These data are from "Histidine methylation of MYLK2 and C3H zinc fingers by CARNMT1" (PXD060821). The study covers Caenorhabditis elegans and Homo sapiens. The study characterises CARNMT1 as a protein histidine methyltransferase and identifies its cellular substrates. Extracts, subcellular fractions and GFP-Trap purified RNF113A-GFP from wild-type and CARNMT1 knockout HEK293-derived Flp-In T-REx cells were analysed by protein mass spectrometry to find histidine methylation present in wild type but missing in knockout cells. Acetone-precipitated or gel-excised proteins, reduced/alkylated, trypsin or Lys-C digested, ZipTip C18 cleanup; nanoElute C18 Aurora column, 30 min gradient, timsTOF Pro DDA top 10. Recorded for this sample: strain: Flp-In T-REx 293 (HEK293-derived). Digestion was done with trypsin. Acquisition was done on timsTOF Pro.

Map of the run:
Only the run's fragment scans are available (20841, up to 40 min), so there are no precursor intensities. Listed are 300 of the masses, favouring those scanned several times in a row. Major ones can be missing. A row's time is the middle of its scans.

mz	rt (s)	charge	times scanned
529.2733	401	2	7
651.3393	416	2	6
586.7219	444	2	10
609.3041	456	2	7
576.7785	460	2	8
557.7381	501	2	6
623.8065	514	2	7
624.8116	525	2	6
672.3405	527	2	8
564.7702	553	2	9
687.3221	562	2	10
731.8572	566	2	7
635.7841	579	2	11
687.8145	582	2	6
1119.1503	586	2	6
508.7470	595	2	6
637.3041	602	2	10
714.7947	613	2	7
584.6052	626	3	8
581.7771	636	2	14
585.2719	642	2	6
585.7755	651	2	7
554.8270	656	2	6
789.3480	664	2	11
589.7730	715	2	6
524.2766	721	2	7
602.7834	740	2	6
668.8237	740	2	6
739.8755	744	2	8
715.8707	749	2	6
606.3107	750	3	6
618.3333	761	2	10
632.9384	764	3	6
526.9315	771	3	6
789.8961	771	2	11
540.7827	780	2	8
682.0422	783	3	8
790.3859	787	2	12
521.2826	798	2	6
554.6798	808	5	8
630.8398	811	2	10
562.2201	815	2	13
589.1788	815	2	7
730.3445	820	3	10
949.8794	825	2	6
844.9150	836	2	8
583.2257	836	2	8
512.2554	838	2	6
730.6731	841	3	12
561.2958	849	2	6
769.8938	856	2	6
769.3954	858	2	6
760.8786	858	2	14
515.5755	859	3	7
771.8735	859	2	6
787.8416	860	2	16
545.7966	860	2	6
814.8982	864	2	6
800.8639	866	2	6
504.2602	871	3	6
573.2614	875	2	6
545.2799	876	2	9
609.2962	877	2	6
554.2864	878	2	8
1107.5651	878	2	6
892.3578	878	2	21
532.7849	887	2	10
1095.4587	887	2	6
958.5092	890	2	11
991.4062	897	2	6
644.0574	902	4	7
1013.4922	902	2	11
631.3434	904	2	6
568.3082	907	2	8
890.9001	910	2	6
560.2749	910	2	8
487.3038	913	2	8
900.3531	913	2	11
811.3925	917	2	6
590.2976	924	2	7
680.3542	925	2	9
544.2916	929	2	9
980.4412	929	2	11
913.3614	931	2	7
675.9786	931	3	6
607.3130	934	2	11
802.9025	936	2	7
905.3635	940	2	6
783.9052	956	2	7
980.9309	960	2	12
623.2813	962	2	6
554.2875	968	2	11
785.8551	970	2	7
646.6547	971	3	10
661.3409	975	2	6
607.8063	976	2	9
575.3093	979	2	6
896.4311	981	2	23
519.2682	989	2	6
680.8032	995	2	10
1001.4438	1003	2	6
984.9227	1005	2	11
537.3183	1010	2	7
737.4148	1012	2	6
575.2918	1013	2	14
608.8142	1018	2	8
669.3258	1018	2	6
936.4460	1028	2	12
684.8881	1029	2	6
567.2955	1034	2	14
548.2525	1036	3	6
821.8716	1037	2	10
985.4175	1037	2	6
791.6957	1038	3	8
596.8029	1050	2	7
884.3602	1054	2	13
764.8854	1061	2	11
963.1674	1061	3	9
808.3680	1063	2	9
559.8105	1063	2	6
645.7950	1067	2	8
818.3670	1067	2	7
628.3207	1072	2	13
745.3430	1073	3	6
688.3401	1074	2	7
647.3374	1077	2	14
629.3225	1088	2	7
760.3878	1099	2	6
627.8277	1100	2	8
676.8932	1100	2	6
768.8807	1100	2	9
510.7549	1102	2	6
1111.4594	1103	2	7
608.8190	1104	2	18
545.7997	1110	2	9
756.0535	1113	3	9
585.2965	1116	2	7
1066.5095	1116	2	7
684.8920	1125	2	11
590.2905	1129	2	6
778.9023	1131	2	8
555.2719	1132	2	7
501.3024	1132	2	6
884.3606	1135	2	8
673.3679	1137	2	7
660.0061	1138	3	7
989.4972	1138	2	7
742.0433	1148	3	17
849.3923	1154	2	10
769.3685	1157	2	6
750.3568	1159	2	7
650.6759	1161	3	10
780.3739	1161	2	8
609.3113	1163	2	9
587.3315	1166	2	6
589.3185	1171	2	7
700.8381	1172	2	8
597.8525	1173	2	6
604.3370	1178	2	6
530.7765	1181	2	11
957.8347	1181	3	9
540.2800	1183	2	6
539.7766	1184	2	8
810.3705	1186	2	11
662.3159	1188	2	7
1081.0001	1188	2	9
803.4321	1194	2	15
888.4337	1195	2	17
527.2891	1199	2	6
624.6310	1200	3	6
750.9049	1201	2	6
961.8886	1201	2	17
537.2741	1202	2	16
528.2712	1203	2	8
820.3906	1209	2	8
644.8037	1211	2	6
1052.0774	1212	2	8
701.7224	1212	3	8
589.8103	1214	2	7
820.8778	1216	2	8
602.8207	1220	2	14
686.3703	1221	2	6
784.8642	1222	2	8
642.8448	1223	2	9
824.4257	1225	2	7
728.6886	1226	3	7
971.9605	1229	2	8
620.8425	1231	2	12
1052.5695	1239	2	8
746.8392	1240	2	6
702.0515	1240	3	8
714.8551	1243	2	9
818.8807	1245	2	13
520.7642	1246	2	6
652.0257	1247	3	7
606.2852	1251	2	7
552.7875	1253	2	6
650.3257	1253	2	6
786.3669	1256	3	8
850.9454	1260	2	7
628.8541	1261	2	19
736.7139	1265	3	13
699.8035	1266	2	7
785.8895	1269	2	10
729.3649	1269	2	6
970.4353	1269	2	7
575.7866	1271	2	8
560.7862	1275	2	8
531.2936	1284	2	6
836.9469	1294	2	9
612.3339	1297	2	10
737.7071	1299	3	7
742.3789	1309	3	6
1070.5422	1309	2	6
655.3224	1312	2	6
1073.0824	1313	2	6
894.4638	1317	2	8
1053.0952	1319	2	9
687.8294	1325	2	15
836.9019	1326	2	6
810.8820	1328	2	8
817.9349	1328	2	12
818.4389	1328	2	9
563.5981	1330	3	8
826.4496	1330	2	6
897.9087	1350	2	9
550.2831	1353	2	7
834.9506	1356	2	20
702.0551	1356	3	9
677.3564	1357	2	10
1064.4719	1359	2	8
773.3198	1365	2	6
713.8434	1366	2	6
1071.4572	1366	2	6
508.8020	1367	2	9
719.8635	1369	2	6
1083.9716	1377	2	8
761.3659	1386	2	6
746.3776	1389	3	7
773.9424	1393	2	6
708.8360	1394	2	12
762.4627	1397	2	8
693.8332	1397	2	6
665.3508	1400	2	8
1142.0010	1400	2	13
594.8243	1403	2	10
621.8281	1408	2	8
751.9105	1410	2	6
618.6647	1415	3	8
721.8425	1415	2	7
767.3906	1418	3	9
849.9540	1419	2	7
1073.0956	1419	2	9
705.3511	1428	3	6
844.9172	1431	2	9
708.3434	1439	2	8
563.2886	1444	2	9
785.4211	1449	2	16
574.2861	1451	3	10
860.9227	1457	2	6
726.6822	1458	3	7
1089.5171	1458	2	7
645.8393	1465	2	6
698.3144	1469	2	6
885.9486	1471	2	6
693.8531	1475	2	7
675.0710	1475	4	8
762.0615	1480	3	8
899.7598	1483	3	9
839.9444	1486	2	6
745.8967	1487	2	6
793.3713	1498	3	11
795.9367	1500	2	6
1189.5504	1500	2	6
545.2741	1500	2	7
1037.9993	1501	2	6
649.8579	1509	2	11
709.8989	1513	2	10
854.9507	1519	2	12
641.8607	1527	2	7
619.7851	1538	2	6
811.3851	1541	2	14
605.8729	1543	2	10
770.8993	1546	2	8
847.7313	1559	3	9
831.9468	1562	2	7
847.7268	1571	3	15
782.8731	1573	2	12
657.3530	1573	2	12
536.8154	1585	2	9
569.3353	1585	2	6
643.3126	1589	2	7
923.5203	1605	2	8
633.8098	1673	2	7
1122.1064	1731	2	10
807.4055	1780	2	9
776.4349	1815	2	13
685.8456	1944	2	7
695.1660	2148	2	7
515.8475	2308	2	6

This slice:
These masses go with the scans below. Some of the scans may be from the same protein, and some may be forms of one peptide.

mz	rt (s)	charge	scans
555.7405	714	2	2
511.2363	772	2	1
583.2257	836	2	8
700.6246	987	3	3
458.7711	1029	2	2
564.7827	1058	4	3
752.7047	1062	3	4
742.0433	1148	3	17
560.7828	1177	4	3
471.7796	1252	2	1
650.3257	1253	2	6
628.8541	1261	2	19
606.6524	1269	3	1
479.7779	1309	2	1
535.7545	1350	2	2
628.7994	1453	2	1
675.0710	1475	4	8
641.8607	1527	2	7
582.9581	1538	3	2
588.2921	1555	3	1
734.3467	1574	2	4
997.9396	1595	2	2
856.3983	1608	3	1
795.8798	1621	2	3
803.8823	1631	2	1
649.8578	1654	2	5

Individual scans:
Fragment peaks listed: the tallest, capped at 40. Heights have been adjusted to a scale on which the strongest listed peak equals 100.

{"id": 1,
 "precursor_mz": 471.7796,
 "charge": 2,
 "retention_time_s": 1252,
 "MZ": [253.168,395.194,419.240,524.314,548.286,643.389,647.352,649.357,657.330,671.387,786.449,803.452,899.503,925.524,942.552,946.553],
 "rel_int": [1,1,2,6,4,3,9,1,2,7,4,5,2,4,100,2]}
Annotation: y3 at 419.240, y4 at 548.286, y5 at 647.352, y6 at 803.452, b4 at 524.314, b5 at 671.387, a5 at 643.389, precursor at 942.552
Peptide: [+26.0157]-LRVEFPR, fair
Protein: Serine/arginine-rich splicing factor 1 (SRSF1, Q07955, Homo sapiens) (or a close relative), if the peptide is right

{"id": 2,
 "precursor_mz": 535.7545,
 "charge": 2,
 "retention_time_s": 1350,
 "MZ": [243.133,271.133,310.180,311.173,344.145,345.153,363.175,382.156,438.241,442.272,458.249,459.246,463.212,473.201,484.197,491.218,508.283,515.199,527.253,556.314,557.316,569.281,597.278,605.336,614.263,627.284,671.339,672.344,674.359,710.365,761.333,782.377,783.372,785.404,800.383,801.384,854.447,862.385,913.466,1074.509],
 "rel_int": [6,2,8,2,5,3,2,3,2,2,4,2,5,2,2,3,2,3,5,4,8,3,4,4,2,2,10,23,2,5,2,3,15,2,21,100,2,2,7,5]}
Annotation: y2 at 310.180, y4 at 556.314, y5 at 671.339, y6 at 800.383, y7 at 913.466, b2 at 271.133, b4 at 515.199, b5 at 614.263, b6 at 761.333, y6-H2O at 782.377, b3-H2O at 382.156, a2 at 243.133, int EDV at 344.145
Peptide: [+42.0106]-DIEDVFYK, good
Protein: Serine/arginine-rich splicing factor 1 (SRSF1, Q07955, Homo sapiens)

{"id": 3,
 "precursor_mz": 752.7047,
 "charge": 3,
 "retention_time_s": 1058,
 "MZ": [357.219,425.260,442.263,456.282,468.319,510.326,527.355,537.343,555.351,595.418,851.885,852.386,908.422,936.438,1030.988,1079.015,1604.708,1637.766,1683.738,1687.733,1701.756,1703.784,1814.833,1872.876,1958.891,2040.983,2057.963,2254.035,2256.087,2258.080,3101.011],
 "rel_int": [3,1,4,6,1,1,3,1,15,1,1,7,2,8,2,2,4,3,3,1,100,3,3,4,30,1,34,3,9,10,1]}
Annotation: y13 at 1604.708, y14 at 1701.756, y15 at 1814.833, y16^2 at 936.438, y17 at 1958.891, y18 at 2057.963, y19^2 at 1079.015, b5 at 442.263, b6 at 555.351, y14-CH4SO at 1637.766, y14-H2O at 1683.738, b6-H2O at 537.343, a6 at 527.355, precursor at 2256.087
Peptide: VVVSGLPPSGSW[+31.9898]QDLKDHM[+15.9949]R, speculative
Protein: Serine/arginine-rich splicing factor 1 (SRSF1, Q07955, Homo sapiens), if the peptide is right

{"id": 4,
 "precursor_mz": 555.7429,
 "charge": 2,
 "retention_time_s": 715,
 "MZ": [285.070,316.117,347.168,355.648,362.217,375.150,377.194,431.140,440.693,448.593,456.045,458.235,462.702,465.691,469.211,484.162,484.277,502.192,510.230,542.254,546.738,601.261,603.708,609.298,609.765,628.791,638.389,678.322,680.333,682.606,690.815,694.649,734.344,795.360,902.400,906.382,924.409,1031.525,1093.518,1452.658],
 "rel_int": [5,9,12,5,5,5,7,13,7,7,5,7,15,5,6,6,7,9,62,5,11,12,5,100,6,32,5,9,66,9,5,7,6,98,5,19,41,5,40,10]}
Annotation: y3 at 347.168, y4 at 510.230, y5 at 609.298, y6 at 680.333, y7 at 795.360, y8 at 924.409, y8^2 at 462.702, b3 at 316.117, b4 at 431.140, y8-H2O at 906.382, b5-H2O at 484.162, precursor-H2O^2 at 546.738, int YGR at 377.194
Peptide: DAEDAVYGRD, firm
Protein: Serine/arginine-rich splicing factor 1 (SRSF1, Q07955, Homo sapiens)

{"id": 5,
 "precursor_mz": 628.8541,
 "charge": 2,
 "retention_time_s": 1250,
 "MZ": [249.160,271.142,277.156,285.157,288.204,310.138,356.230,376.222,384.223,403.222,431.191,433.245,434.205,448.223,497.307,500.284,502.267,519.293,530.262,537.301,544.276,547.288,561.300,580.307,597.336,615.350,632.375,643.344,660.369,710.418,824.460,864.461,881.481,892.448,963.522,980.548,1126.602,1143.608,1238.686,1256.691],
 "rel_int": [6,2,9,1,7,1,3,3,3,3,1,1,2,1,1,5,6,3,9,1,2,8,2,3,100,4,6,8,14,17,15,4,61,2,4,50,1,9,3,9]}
Annotation: y2 at 288.204, y3 at 403.222, y4 at 500.284, y5 at 597.336, y6 at 710.418, y7 at 824.460, y8 at 881.481, y9 at 980.548, y10 at 1143.608, b2 at 277.156, b3 at 376.222, b4 at 433.245, b5 at 547.288, b6 at 660.369, y5-NH3 at 580.307, y8-NH3 at 864.461, y9-NH3 at 963.522, y10-NH3 at 1126.602, b5-NH3 at 530.262, b6-NH3 at 643.344, a2 at 249.160, a5 at 519.293, a6 at 632.375, precursor at 1256.691, int VGN at 271.142, int GNL at 285.157, int PPD at 310.138, int VGNL at 384.223, int YVGN at 434.205
Peptide: IYVGNLPPDIR, firm
Protein: Serine/arginine-rich splicing factor 1 (SRSF1, Q07955, Homo sapiens)

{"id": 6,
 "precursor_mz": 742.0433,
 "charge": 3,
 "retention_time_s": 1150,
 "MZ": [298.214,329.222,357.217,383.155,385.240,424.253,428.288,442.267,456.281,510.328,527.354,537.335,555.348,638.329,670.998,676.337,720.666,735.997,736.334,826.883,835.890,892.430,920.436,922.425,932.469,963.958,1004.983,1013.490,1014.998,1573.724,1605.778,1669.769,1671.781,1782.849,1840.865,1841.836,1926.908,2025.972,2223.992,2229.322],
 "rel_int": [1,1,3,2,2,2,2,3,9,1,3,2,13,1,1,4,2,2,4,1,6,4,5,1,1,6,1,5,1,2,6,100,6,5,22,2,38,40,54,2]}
Annotation: y14 at 1669.769, y15 at 1782.849, y16^2 at 920.436, y17 at 1926.908, y17^2 at 963.958, y18 at 2025.972, y18^2 at 1013.490, b3 at 298.214, b4 at 385.240, b5 at 442.267, b6 at 555.348, y14-CH4SO at 1605.778, y14-NH3^2 at 826.883, y18-NH3^2 at 1004.983, b5-H2O at 424.253, b6-H2O at 537.335, a6 at 527.354
Peptide: VVVSGLPPSGSWQDLKDHM[+15.9949]R, good
Protein: Serine/arginine-rich splicing factor 1 (SRSF1, Q07955, Homo sapiens)

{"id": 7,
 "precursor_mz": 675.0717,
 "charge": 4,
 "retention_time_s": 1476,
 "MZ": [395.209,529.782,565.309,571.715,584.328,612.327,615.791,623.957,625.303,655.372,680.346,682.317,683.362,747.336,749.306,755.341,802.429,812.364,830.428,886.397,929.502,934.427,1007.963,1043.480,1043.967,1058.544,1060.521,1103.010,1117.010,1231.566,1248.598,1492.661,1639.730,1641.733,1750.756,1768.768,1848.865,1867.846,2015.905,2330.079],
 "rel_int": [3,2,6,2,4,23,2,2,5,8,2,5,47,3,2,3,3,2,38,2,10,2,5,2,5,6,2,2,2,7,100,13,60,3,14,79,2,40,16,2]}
Annotation: y3 at 395.209, y5 at 565.309, y6 at 680.346, y11 at 1248.598, y12^2 at 682.317, y13 at 1492.661, y14 at 1639.730, y15 at 1768.768, y16 at 1867.846, y16^2 at 934.427, y17^2 at 1007.963, y18^2 at 1043.480, y19^2 at 1117.010, y20 at 2330.079, b6 at 612.327, b7 at 683.362, b8 at 830.428, b9 at 929.502, b10 at 1058.544, b10^2 at 529.782, y11-NH3 at 1231.566, y11-H2O^2 at 615.791, y15-H2O at 1750.756, a6 at 584.328, a7 at 655.372
Peptide: RGGPPFAFVEFEDPRDAEDAVYGR, firm
Protein: Serine/arginine-rich splicing factor 1 (SRSF1, Q07955, Homo sapiens)

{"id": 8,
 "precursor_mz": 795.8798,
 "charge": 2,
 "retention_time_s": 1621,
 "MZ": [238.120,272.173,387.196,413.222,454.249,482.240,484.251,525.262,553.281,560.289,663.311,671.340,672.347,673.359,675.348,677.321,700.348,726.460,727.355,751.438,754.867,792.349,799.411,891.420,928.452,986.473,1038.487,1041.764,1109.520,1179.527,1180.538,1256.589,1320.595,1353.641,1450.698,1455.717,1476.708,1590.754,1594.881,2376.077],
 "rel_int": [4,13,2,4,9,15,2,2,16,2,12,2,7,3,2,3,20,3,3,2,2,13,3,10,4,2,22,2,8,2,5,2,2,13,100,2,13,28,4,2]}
Annotation: y2 at 272.173, y3 at 387.196, y5 at 663.311, y6 at 792.349, y7 at 891.420, y8 at 1038.487, y9 at 1109.520, y10 at 1256.589, y11 at 1353.641, y11^2 at 677.321, y12 at 1450.698, b3 at 238.120, b5 at 482.240, b6 at 553.281, b7 at 700.348, b8 at 799.411, b9 at 928.452, a7 at 672.347, precursor at 1590.754, int PPFAF at 560.289
Peptide: [+26.0157]-GGPPFAFVEFEDPR, good
Protein: Serine/arginine-rich splicing factor 1 (SRSF1, Q07955, Homo sapiens)

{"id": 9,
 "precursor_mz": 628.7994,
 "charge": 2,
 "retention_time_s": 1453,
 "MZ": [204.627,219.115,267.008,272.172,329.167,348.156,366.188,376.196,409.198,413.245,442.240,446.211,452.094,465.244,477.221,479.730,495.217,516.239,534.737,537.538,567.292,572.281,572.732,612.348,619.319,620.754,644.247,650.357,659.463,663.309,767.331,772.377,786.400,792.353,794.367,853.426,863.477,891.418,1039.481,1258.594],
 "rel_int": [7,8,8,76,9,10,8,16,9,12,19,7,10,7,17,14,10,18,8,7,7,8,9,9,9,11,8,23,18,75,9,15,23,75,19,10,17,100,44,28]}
Compared with scan 8, the neutral mass is about 334.16 Da lighter. Recurring here: scan 8's y2, y5, y6 and y7. Moved by the same mass: scan 8's b6 to 219.115 (b2 here), b7 to 366.188 (b3 here), b8 to 465.244 (b4 here).
Annotation: y2 at 272.172, y4 at 516.239, y5 at 663.309, y6 at 792.353, y7 at 891.418, y7^2 at 446.211, b2 at 219.115, b3 at 366.188, b4 at 465.244
Peptide: FAFVEFEDPR, firm
Protein: Serine/arginine-rich splicing factor 1 (SRSF1, Q07955, Homo sapiens) (or a close relative)

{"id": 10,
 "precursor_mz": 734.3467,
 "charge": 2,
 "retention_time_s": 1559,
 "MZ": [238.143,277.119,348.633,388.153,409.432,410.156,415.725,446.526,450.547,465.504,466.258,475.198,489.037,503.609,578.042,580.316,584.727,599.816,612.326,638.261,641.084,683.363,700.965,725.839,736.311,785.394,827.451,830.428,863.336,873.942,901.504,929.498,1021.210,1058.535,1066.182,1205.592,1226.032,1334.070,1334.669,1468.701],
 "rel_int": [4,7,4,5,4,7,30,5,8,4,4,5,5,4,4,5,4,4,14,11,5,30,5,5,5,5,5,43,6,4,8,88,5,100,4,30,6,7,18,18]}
Relative to scan 7, this peptide measures about 1229.58 Da lighter. Recurring here: that scan's b6, b7, b8, b9 and b10. Shifted by that mass: scan 7's y14 to 410.156 (y3 here), y16 to 638.261 (y5 here).
Annotation: y3 at 410.156, y5 at 638.261, b6 at 612.326, b7 at 683.363, b8 at 830.428, b8^2 at 415.725, b9 at 929.498, b10 at 1058.535, b11 at 1205.592, b12 at 1334.669, a9 at 901.504, precursor-NH3^2 at 725.839, int EF at 277.119
Peptide: RGGPPFAFVEFED, firm
Protein: Serine/arginine-rich splicing factor 1 (SRSF1, Q07955, Homo sapiens)

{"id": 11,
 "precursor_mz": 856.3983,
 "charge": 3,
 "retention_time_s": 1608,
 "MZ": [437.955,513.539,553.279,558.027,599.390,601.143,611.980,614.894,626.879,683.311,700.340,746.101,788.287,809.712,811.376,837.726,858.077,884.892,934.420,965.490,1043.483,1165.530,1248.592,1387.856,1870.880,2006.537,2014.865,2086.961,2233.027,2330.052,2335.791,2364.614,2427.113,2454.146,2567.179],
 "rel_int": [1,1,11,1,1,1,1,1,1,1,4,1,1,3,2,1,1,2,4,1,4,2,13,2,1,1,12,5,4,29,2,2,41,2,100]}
Annotation: y11 at 1248.592, y15^2 at 884.892, y16^2 at 934.420, y18^2 at 1043.483, y19 at 2233.027, y20 at 2330.052, y20^2 at 1165.530, y21 at 2427.113, y21^3 at 809.712, b6 at 553.279, b7 at 700.340, y14-H2O^2 at 811.376, precursor at 2567.179
Peptide: [+26.0157]-GGPPFAFVEFEDPRDAEDAVYGR, speculative
Protein: Serine/arginine-rich splicing factor 1 (SRSF1, Q07955, Homo sapiens), if the peptide is right

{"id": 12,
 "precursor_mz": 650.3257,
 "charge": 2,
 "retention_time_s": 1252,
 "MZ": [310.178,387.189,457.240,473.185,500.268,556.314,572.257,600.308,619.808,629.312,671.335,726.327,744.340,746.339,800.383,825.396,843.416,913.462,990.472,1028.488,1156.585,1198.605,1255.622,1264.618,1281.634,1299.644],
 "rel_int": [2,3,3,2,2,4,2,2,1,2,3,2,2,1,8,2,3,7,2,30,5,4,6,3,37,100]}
Compared with scan 2, this peptide measures about 229.14 Da heavier. The peaks in common include that scan's y2, y4, y5, y6 and y7. Moved by the same mass: that scan's b2 to 500.268 (b4 here), b4 to 744.340 (b6 here), b5 to 843.416 (b7 here), b6 to 990.472 (b8 here).
Annotation: y2 at 310.178, y3 at 457.240, y4 at 556.314, y5 at 671.335, y6 at 800.383, y7 at 913.462, y8 at 1028.488, y9 at 1156.585, b3 at 387.189, b4 at 500.268, b5 at 629.312, b6 at 744.340, b7 at 843.416, b8 at 990.472, b6-H2O at 726.327, b7-H2O at 825.396, precursor at 1299.644, int DIED at 473.185
Peptide: [+42.0106]-TKDIEDVFYK, good
Protein: Serine/arginine-rich splicing factor 1 (SRSF1, Q07955, Homo sapiens)

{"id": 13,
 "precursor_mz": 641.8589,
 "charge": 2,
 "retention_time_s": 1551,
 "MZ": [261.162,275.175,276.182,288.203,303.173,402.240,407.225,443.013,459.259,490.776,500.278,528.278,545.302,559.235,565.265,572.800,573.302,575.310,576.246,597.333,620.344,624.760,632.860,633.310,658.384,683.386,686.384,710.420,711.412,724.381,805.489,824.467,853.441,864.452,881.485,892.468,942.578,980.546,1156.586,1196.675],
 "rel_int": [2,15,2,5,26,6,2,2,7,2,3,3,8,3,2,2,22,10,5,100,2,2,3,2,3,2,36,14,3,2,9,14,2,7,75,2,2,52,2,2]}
Compared with scan 5, the neutral mass is about 26.01 Da heavier. Recurring here: scan 5's y2, y4, y5, y6, y7, y8 and y9. Shifted by that mass: that scan's b2 to 303.173, b3 to 402.240, b4 to 459.259, b5 to 573.302, b6 to 686.384.
Annotation: y2 at 288.203, y4 at 500.278, y5 at 597.333, y6 at 710.420, y7 at 824.467, y8 at 881.485, y9 at 980.546, y9^2 at 490.776, b2 at 303.173, b3 at 402.240, b4 at 459.259, b5 at 573.302, b6 at 686.384, y8-NH3 at 864.452, a2 at 275.175, precursor-H2O^2 at 632.860
Peptide: [+26.0157]-IYVGNLPPDIR, good
Protein: Serine/arginine-rich splicing factor 1 (SRSF1, Q07955, Homo sapiens)

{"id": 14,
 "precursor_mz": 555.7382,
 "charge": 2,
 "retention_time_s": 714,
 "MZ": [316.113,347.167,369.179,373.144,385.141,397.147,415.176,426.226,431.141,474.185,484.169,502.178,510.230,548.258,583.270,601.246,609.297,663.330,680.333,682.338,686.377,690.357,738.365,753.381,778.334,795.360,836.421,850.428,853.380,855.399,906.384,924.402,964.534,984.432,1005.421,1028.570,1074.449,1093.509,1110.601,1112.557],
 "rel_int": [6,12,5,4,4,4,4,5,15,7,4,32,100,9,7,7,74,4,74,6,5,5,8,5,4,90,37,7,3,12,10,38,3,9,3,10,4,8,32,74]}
Same precursor as scan 4 and at about the same time. Recurring here: scan 4's b3, b4, y3, y4, y5, y6, y7 and y8.
Annotation: y3 at 347.167, y4 at 510.230, y5 at 609.297, y6 at 680.333, y7 at 795.360, y8 at 924.402, b3 at 316.113, b4 at 431.141, b5 at 502.178, b6 at 601.246, y7-NH3 at 778.334, y8-H2O at 906.384, b5-H2O at 484.169, a5 at 474.185
Peptide: DAEDAVYGRD, firm
Protein: Serine/arginine-rich splicing factor 1 (SRSF1, Q07955, Homo sapiens)

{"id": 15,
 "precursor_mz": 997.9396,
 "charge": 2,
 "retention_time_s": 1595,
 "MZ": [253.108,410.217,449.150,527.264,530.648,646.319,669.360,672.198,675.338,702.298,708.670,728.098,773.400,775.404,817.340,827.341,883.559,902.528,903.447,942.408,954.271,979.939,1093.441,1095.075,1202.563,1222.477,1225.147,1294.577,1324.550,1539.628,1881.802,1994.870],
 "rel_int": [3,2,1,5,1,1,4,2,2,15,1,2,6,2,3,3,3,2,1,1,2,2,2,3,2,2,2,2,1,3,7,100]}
Annotation: y4 at 449.150, y6 at 702.298, y7 at 817.340, y9 at 1093.441, y10 at 1222.477, b6 at 527.264, b8 at 773.400, precursor at 1994.870
Peptide: GGPPFAFVEFEDPRDAED, good
Protein: Serine/arginine-rich splicing factor 1 (SRSF1, Q07955, Homo sapiens)

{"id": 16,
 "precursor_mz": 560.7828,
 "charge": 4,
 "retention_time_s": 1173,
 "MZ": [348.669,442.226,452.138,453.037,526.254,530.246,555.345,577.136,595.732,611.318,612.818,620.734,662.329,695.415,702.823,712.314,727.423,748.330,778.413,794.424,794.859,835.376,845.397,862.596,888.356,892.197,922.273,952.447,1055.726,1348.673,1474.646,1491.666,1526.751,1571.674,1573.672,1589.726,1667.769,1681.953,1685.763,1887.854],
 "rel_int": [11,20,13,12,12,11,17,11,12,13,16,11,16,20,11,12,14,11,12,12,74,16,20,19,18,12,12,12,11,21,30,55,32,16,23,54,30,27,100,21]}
Annotation: y11^2 at 702.823, y12 at 1491.666, y13^2 at 794.859, y13^3 at 530.246, y14 at 1685.763, b6 at 555.345, y12-NH3 at 1474.646, y13-NH3 at 1571.674, y14-H2O at 1667.769
Peptide: VVVSGLPPSGSWQDLKDHM[+31.9898]R, speculative; else VVVSGLPPSGSW[+31.9898]QDLKDHMR, speculative
These differ only in where the modification sits.
Protein: Serine/arginine-rich splicing factor 1 (SRSF1, Q07955, Homo sapiens), if the peptide is right

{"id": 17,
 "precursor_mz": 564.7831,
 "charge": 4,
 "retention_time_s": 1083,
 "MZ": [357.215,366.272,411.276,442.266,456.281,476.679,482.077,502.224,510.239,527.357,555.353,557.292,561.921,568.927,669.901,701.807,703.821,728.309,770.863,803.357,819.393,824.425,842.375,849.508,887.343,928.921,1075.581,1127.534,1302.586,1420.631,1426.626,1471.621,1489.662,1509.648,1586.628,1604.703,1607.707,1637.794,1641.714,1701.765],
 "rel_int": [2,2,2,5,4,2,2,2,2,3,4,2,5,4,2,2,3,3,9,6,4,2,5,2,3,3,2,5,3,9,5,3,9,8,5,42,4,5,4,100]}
Annotation: y11 at 1420.631, y13 at 1604.703, y14 at 1701.765, b5 at 442.266, b6 at 555.353, y4-CH4SO at 510.239, y11-H2O^2 at 701.807, y12-H2O at 1489.662, y14-H2O^2 at 842.375, a6 at 527.357, int DLK at 357.215
Peptide: VVVSGLPPSGSW[+31.9898]QDLKDHM[+15.9949]R, speculative
Protein: Serine/arginine-rich splicing factor 1 (SRSF1, Q07955, Homo sapiens), if the peptide is right

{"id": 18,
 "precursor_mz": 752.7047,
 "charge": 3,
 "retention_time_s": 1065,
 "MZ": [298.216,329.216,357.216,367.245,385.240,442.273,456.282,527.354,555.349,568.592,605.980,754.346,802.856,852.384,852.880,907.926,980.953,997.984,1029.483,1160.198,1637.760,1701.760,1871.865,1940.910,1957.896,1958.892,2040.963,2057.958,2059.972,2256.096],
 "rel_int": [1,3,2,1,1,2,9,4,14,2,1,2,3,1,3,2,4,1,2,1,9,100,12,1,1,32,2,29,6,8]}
Annotation: y13^2 at 802.856, y14 at 1701.760, y15^2 at 907.926, y16 at 1871.865, y17 at 1958.892, y18 at 2057.958, y18^2 at 1029.483, b3 at 298.216, b4 at 385.240, b5 at 442.273, b6 at 555.349, y14-CH4SO at 1637.760, y17-H2O at 1940.910, y18-NH3 at 2040.963, a6 at 527.354, precursor at 2256.096
Peptide: VVVSGLPPSGSW[+31.9898]QDLKDHM[+15.9949]R, speculative
Protein: Serine/arginine-rich splicing factor 1 (SRSF1, Q07955, Homo sapiens), if the peptide is right

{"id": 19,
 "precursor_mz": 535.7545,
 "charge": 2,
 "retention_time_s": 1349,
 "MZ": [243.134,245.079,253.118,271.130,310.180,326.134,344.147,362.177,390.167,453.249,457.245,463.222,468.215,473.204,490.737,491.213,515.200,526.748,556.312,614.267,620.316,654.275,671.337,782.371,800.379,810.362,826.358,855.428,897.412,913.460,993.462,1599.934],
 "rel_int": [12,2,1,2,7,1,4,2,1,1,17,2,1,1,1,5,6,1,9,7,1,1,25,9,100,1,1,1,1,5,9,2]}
The same precursor as scan 2 and at about the same time. Recurring here: that scan's b2, b4, b5, y2, y4, y5, y6 and y7.
Annotation: y2 at 310.180, y3 at 457.245, y4 at 556.312, y5 at 671.337, y6 at 800.379, y7 at 913.460, b2 at 271.130, b4 at 515.200, b5 at 614.267, y6-H2O at 782.371, b2-H2O at 253.118, a2 at 243.134, precursor-H2O^2 at 526.748, int ED at 245.079, int EDV-H2O at 326.134, int EDV at 344.147, int EDVF at 491.213
Peptide: [+42.0106]-DIEDVFYK, good
Protein: Serine/arginine-rich splicing factor 1 (SRSF1, Q07955, Homo sapiens)

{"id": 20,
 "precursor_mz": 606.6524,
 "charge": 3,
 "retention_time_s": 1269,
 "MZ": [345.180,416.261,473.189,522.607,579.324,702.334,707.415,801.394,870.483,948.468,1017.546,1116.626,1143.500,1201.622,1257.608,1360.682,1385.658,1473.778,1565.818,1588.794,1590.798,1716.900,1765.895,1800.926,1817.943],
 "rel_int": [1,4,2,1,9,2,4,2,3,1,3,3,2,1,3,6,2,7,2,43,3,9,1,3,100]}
Annotation: y4 at 416.261, y5 at 579.324, y6 at 707.415, y7 at 870.483, y8 at 1017.546, y9 at 1116.626, y11 at 1360.682, y12 at 1473.778, y13 at 1588.794, y14 at 1716.900, b3 at 345.180, b6 at 702.334, b7 at 801.394, b8 at 948.468, b11-NH3 at 1385.658, precursor at 1817.943, int DIED at 473.189
Peptide: TKDIEDVFYKYGAIR, firm
Protein: Serine/arginine-rich splicing factor 1 (SRSF1, Q07955, Homo sapiens)

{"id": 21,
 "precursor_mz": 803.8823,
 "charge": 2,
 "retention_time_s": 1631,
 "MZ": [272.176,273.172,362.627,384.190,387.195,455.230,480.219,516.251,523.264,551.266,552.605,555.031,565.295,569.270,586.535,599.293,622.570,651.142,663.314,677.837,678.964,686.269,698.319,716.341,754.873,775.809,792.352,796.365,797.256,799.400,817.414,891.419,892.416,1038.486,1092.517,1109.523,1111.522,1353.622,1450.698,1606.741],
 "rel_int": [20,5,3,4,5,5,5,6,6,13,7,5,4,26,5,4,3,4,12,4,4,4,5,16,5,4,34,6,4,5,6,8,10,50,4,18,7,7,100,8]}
Compared with scan 8, this peptide measures about 16.00 Da heavier. The peaks in common include scan 8's y2, y3, y5, y6, y7, y8, y9 and y12. Shifted by that mass: that scan's b7 to 716.341.
Annotation: y2 at 272.176, y3 at 387.195, y5 at 663.314, y6 at 792.352, y7 at 891.419, y8 at 1038.486, y9 at 1109.523, y12 at 1450.698, b6 at 569.270, b7 at 716.341, b5-H2O at 480.219, b6-H2O at 551.266, b7-H2O at 698.319, precursor at 1606.741
Peptide: [+42.0106]-GGPPFAFVEFEDPR, fair
Protein: Serine/arginine-rich splicing factor 1 (SRSF1, Q07955, Homo sapiens), if the peptide is right

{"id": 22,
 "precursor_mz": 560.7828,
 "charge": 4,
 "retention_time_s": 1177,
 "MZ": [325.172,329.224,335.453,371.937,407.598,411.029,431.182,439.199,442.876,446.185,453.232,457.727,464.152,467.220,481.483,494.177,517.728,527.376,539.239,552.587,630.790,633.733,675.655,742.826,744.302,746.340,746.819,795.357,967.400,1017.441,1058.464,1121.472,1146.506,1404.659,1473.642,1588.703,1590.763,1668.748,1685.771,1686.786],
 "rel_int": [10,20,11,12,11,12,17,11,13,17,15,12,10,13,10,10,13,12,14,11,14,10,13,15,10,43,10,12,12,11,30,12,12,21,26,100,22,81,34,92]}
Annotation: y7^2 at 457.727, y9^2 at 630.790, y11 at 1404.659, y12^2 at 746.340, y13 at 1588.703, y14 at 1685.771, y12-H2O at 1473.642, y14-NH3 at 1668.748
Peptide: VVVSGLPPSGSW[+31.9898]QDLKDHMR, speculative
Protein: Serine/arginine-rich splicing factor 1 (SRSF1, Q07955, Homo sapiens), if the peptide is right

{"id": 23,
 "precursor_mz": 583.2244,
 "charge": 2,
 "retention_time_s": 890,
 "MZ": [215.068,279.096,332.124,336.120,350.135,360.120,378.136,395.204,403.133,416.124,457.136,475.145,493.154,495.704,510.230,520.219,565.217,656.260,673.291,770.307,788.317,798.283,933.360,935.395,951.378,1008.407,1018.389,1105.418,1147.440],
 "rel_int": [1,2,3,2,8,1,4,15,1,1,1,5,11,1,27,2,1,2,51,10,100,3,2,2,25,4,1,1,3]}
Annotation: y3 at 395.204, y4 at 510.230, y5 at 673.291, y6 at 788.317, y7 at 951.378, y8 at 1008.407, b2 at 215.068, b3 at 378.136, b4 at 493.154, y5-NH3 at 656.260, y6-H2O at 770.307, y7-H2O at 933.360, y8-H2O^2 at 495.704, b3-H2O at 360.120, b4-H2O at 475.145, a3 at 350.135, int YD at 279.096, int GYD at 336.120
Peptide: [+42.0106]-DGYDYDGYR, good
Protein: Serine/arginine-rich splicing factor 1 (SRSF1, Q07955, Homo sapiens)

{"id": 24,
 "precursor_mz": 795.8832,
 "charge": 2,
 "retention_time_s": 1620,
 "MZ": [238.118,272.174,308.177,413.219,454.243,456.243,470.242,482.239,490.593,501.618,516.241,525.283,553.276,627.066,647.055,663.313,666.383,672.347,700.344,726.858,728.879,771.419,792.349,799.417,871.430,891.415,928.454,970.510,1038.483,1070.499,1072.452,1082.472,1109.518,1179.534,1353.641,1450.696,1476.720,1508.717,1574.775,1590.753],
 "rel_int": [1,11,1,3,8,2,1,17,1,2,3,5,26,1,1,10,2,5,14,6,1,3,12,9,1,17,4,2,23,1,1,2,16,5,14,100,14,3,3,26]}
The same precursor as scan 8 and at about the same time. Recurring here: that scan's y2, y5, y6, y7, y8, y9, y11 and y12.
Annotation: y2 at 272.174, y4 at 516.241, y5 at 663.313, y6 at 792.349, y7 at 891.415, y8 at 1038.483, y9 at 1109.518, y11 at 1353.641, y12 at 1450.696, b3 at 238.118, b5 at 482.239, b6 at 553.276, b7 at 700.344, b8 at 799.417, b9 at 928.454, a5 at 454.243, a6 at 525.283, a7 at 672.347, a8 at 771.419, precursor at 1590.753, int PPFA at 413.219
Peptide: [+26.0157]-GGPPFAFVEFEDPR, good
Protein: Serine/arginine-rich splicing factor 1 (SRSF1, Q07955, Homo sapiens)

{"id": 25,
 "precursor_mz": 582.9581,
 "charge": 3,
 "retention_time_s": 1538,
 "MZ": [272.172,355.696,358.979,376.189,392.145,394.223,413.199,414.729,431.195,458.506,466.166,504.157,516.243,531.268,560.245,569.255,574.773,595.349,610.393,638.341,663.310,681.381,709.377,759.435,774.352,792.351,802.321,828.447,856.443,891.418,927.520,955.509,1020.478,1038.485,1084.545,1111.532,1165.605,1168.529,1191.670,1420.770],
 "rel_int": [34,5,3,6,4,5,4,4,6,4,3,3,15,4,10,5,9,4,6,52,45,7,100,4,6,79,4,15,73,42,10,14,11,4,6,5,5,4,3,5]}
Compared with scan 24, this peptide measures about 156.10 Da heavier. The peaks in common include scan 24's y2, y4, y5, y6, y7 and y8. Moved by the same mass: scan 24's b3 to 394.223 (b4 here), b5 to 638.341 (b6 here), b6 to 709.377 (b7 here), b7 to 856.443 (b8 here), b8 to 955.509 (b9 here).
Annotation: y2 at 272.172, y4 at 516.243, y5 at 663.310, y6 at 792.351, y7 at 891.418, y8 at 1038.485, b4 at 394.223, b6 at 638.341, b7 at 709.377, b8 at 856.443, b9 at 955.509, b10 at 1084.545, y6-H2O at 774.352, y8-H2O at 1020.478, a7 at 681.381, a8 at 828.447, a9 at 927.520, int FVE at 376.189, int FED at 392.145
Peptide: [+26.0157]-RGGPPFAFVEFEDPR, fair
Protein: Serine/arginine-rich splicing factor 1 (SRSF1, Q07955, Homo sapiens), if the peptide is right

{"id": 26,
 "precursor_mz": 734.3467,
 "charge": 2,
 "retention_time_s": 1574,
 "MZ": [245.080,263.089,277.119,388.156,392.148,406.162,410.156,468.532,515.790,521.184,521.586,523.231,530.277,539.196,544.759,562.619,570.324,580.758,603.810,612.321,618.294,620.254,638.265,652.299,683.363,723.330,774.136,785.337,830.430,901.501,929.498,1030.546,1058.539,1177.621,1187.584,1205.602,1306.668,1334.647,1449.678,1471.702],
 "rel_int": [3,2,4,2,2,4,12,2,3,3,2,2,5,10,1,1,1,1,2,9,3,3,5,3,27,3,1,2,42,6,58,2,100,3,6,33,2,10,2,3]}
The same precursor as scan 10 and at about the same time. Shared peaks include scan 10's b7, b8, b9, b10, b11, b12, y3 and y5.
Annotation: y2 at 263.089, y3 at 410.156, y4 at 539.196, y5 at 638.265, y6 at 785.337, b6 at 612.321, b7 at 683.363, b8 at 830.430, b9 at 929.498, b10 at 1058.539, b11 at 1205.602, b12 at 1334.647, y2-H2O at 245.080, y3-H2O at 392.148, y4-H2O at 521.184, y5-H2O at 620.254, b11-H2O at 1187.584, a9 at 901.501, a10 at 1030.546, a11 at 1177.621, int EF at 277.119, int EFE at 406.162
Peptide: RGGPPFAFVEFED, firm
Protein: Serine/arginine-rich splicing factor 1 (SRSF1, Q07955, Homo sapiens)

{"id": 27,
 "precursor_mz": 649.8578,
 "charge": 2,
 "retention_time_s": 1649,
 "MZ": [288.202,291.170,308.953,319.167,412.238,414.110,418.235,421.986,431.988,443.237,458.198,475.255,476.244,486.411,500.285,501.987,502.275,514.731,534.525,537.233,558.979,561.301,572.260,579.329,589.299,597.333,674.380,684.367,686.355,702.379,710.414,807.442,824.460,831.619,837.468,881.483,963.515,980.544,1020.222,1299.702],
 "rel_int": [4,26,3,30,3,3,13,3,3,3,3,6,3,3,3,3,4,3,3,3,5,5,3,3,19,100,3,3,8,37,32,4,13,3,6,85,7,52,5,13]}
Relative to scan 5, the neutral mass is about 42.01 Da heavier. Recurring here: that scan's y2, y4, y5, y6, y7, y8 and y9. Shifted by that mass: scan 5's b2 to 319.167, b3 to 418.235, b4 to 475.255, b5 to 589.299, b6 to 702.379.
Annotation: y2 at 288.202, y4 at 500.285, y5 at 597.333, y6 at 710.414, y7 at 824.460, y8 at 881.483, y9 at 980.544, b2 at 319.167, b3 at 418.235, b4 at 475.255, b5 at 589.299, b6 at 702.379, y5-H2O at 579.329, y7-NH3 at 807.442, y9-NH3 at 963.515, b6-H2O at 684.367, a2 at 291.170, a5 at 561.301
Peptide: [+42.0106]-IYVGNLPPDIR, fair
Protein: Serine/arginine-rich splicing factor 1 (SRSF1, Q07955, Homo sapiens), if the peptide is right

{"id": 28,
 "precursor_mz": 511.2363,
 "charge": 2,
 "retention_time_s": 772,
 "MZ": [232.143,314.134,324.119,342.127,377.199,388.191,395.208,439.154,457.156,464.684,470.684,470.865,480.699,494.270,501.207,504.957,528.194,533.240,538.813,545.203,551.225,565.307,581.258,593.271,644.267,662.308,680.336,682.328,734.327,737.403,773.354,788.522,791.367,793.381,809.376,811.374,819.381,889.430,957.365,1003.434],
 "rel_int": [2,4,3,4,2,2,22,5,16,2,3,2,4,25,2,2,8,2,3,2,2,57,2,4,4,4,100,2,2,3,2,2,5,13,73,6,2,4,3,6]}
Compared with scan 7, this peptide measures about 1675.80 Da lighter. The peaks in common include scan 7's y3, y5 and y6.
Annotation: y2 at 232.143, y3 at 395.208, y4 at 494.270, y5 at 565.307, y6 at 680.336, y7 at 809.376, b3 at 342.127, b4 at 457.156, b5 at 528.194, y7-H2O at 791.367, b3-H2O at 324.119, b4-H2O at 439.154, a3 at 314.134
Peptide: [+26.0157]-DAEDAVYGR, good
Protein: Serine/arginine-rich splicing factor 1 (SRSF1, Q07955, Homo sapiens)

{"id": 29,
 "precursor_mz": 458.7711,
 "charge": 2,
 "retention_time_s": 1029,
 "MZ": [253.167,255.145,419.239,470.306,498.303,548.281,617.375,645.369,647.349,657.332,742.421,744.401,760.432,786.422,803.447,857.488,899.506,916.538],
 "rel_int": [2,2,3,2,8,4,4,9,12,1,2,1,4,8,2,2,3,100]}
Annotation: y3 at 419.239, y4 at 548.281, y5 at 647.349, y6 at 803.447, b4 at 498.303, b5 at 645.369, b6 at 742.421, y2-NH3 at 255.145, y6-NH3 at 786.422, b2-NH3 at 253.167, a4 at 470.306, a5 at 617.375, precursor at 916.538
Peptide: LRVEFPR, firm
Protein: Serine/arginine-rich splicing factor 1 (SRSF1, Q07955, Homo sapiens) (or a close relative)

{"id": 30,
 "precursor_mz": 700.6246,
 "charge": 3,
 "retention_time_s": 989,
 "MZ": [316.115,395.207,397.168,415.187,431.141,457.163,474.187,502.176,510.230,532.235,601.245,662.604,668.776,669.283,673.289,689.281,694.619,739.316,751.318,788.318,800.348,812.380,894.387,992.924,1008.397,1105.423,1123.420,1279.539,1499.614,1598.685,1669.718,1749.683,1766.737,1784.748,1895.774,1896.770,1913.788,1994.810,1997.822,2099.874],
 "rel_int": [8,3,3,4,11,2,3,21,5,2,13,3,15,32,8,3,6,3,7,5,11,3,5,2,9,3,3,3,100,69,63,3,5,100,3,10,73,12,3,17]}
Against scan 4, this peptide measures about 989.38 Da heavier. The peaks in common include that scan's b3 and b4. Shifted by that mass: scan 4's y4 to 1499.614 (y12 here), y5 to 1598.685 (y13 here), y6 to 1669.718 (y14 here), y7 to 1784.748 (y15 here), y8 to 1913.788 (y16 here).
Annotation: y3 at 395.207, y4 at 510.230, y5 at 673.289, y6 at 788.318, y8 at 1008.397, y9 at 1123.420, y10 at 1279.539, y11^2 at 668.776, y12 at 1499.614, y13 at 1598.685, y14 at 1669.718, y15 at 1784.748, y16 at 1913.788, y17^2 at 992.924, b3 at 316.115, b4 at 431.141, b5 at 502.176, b6 at 601.245, y9-H2O at 1105.423, y15-H2O at 1766.737, y16-H2O at 1895.774, y16-NH3 at 1896.770, precursor-H2O^3 at 694.619
Peptide: DAEDAVYGRDGYDYDGYR, firm
Protein: Serine/arginine-rich splicing factor 1 (SRSF1, Q07955, Homo sapiens)

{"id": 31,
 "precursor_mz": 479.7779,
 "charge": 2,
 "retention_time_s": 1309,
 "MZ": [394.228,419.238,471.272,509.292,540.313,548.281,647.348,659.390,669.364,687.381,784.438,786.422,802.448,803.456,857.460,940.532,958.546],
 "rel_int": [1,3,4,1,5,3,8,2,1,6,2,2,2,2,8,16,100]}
Compared with scan 29, the neutral mass is about 42.01 Da heavier. The peaks in common include that scan's y3, y4, y5 and y6. Shifted by that mass: scan 29's b4 to 540.313, b5 to 687.381, b6 to 784.438.
Annotation: y3 at 419.238, y4 at 548.281, y5 at 647.348, y6 at 803.456, b4 at 540.313, b5 at 687.381, b6 at 784.438, y6-NH3 at 786.422, b5-H2O at 669.364, a5 at 659.390, precursor at 958.546
Peptide: [+42.0106]-LRVEFPR, fair
Protein: Serine/arginine-rich splicing factor 1 (SRSF1, Q07955, Homo sapiens) (or a close relative), if the peptide is right

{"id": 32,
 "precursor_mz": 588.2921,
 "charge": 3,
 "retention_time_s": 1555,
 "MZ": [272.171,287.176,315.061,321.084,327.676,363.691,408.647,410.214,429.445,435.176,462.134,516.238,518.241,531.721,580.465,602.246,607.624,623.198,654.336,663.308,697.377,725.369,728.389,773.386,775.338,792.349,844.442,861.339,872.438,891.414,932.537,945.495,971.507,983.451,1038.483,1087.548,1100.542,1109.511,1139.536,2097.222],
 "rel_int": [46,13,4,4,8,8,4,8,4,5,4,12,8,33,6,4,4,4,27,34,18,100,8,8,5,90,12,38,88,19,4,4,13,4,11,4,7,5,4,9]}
Compared with scan 9, the neutral mass is about 506.27 Da heavier. The peaks in common include scan 9's y2, y4, y5, y6 and y7. Shifted by that mass: scan 9's b2 to 725.369 (b7 here), b3 to 872.438 (b8 here), b4 to 971.507 (b9 here).
Annotation: y2 at 272.171, y4 at 516.238, y5 at 663.308, y6 at 792.349, y7 at 891.414, y8 at 1038.483, y9 at 1109.511, b4 at 410.214, b6 at 654.336, b7 at 725.369, b8 at 872.438, b9 at 971.507, b10 at 1100.542, a7 at 697.377, a8 at 844.442
Peptide: [+42.0106]-RGGPPFAFVEFEDPR, fair
Protein: Serine/arginine-rich splicing factor 1 (SRSF1, Q07955, Homo sapiens), if the peptide is right

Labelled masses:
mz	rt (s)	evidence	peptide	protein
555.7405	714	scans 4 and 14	DAEDAVYGRD	SRSF1
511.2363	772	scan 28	[+26.0157]-DAEDAVYGR	SRSF1
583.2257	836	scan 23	[+42.0106]-DGYDYDGYR	SRSF1
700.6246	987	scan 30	DAEDAVYGRDGYDYDGYR	SRSF1
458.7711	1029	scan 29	LRVEFPR	SRSF1 (or a close relative)
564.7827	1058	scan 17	VVVSGLPPSGSW[+31.9898]QDLKDHM[+15.9949]R (only a guess)	SRSF1, if the peptide is right
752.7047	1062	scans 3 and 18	VVVSGLPPSGSW[+31.9898]QDLKDHM[+15.9949]R (only a guess)	SRSF1, if the peptide is right
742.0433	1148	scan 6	VVVSGLPPSGSWQDLKDHM[+15.9949]R	SRSF1
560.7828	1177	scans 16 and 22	VVVSGLPPSGSW[+31.9898]QDLKDHMR (only a guess)	SRSF1, if the peptide is right
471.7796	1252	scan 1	[+26.0157]-LRVEFPR (uncertain)	SRSF1 (or a close relative), if the peptide is right
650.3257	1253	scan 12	[+42.0106]-TKDIEDVFYK	SRSF1
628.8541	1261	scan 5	IYVGNLPPDIR	SRSF1
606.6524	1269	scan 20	TKDIEDVFYKYGAIR	SRSF1
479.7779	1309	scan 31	[+42.0106]-LRVEFPR (uncertain)	SRSF1 (or a close relative), if the peptide is right
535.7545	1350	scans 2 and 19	[+42.0106]-DIEDVFYK	SRSF1
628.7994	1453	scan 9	FAFVEFEDPR	SRSF1 (or a close relative)
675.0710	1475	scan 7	RGGPPFAFVEFEDPRDAEDAVYGR	SRSF1
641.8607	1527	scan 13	[+26.0157]-IYVGNLPPDIR	SRSF1
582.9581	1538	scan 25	[+26.0157]-RGGPPFAFVEFEDPR (uncertain)	SRSF1, if the peptide is right
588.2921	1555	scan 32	[+42.0106]-RGGPPFAFVEFEDPR (uncertain)	SRSF1, if the peptide is right
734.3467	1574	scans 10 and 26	RGGPPFAFVEFED	SRSF1
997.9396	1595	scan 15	GGPPFAFVEFEDPRDAED	SRSF1
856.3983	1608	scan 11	[+26.0157]-GGPPFAFVEFEDPRDAEDAVYGR (only a guess)	SRSF1, if the peptide is right
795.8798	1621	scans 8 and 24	[+26.0157]-GGPPFAFVEFEDPR	SRSF1
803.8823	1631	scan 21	[+42.0106]-GGPPFAFVEFEDPR (uncertain)	SRSF1, if the peptide is right
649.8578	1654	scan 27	[+42.0106]-IYVGNLPPDIR (uncertain)	SRSF1, if the peptide is right

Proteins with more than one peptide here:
- Scans 2, 4, 5, 6, 7, 8, 9, 10, 12, 13, 14, 15, 19, 20, 23, 24, 26, 28, 29 and 30: 15 peptides of Serine/arginine-rich splicing factor 1 (SRSF1, Q07955, Homo sapiens). These scans cover residues 18-43, 51-90 and 123-142 of its 248 residues. 2 of the peptides could also come from a close relative. Scans 1, 3, 11, 16, 17, 18, 21, 22, 25, 27, 31 and 32 may belong here too.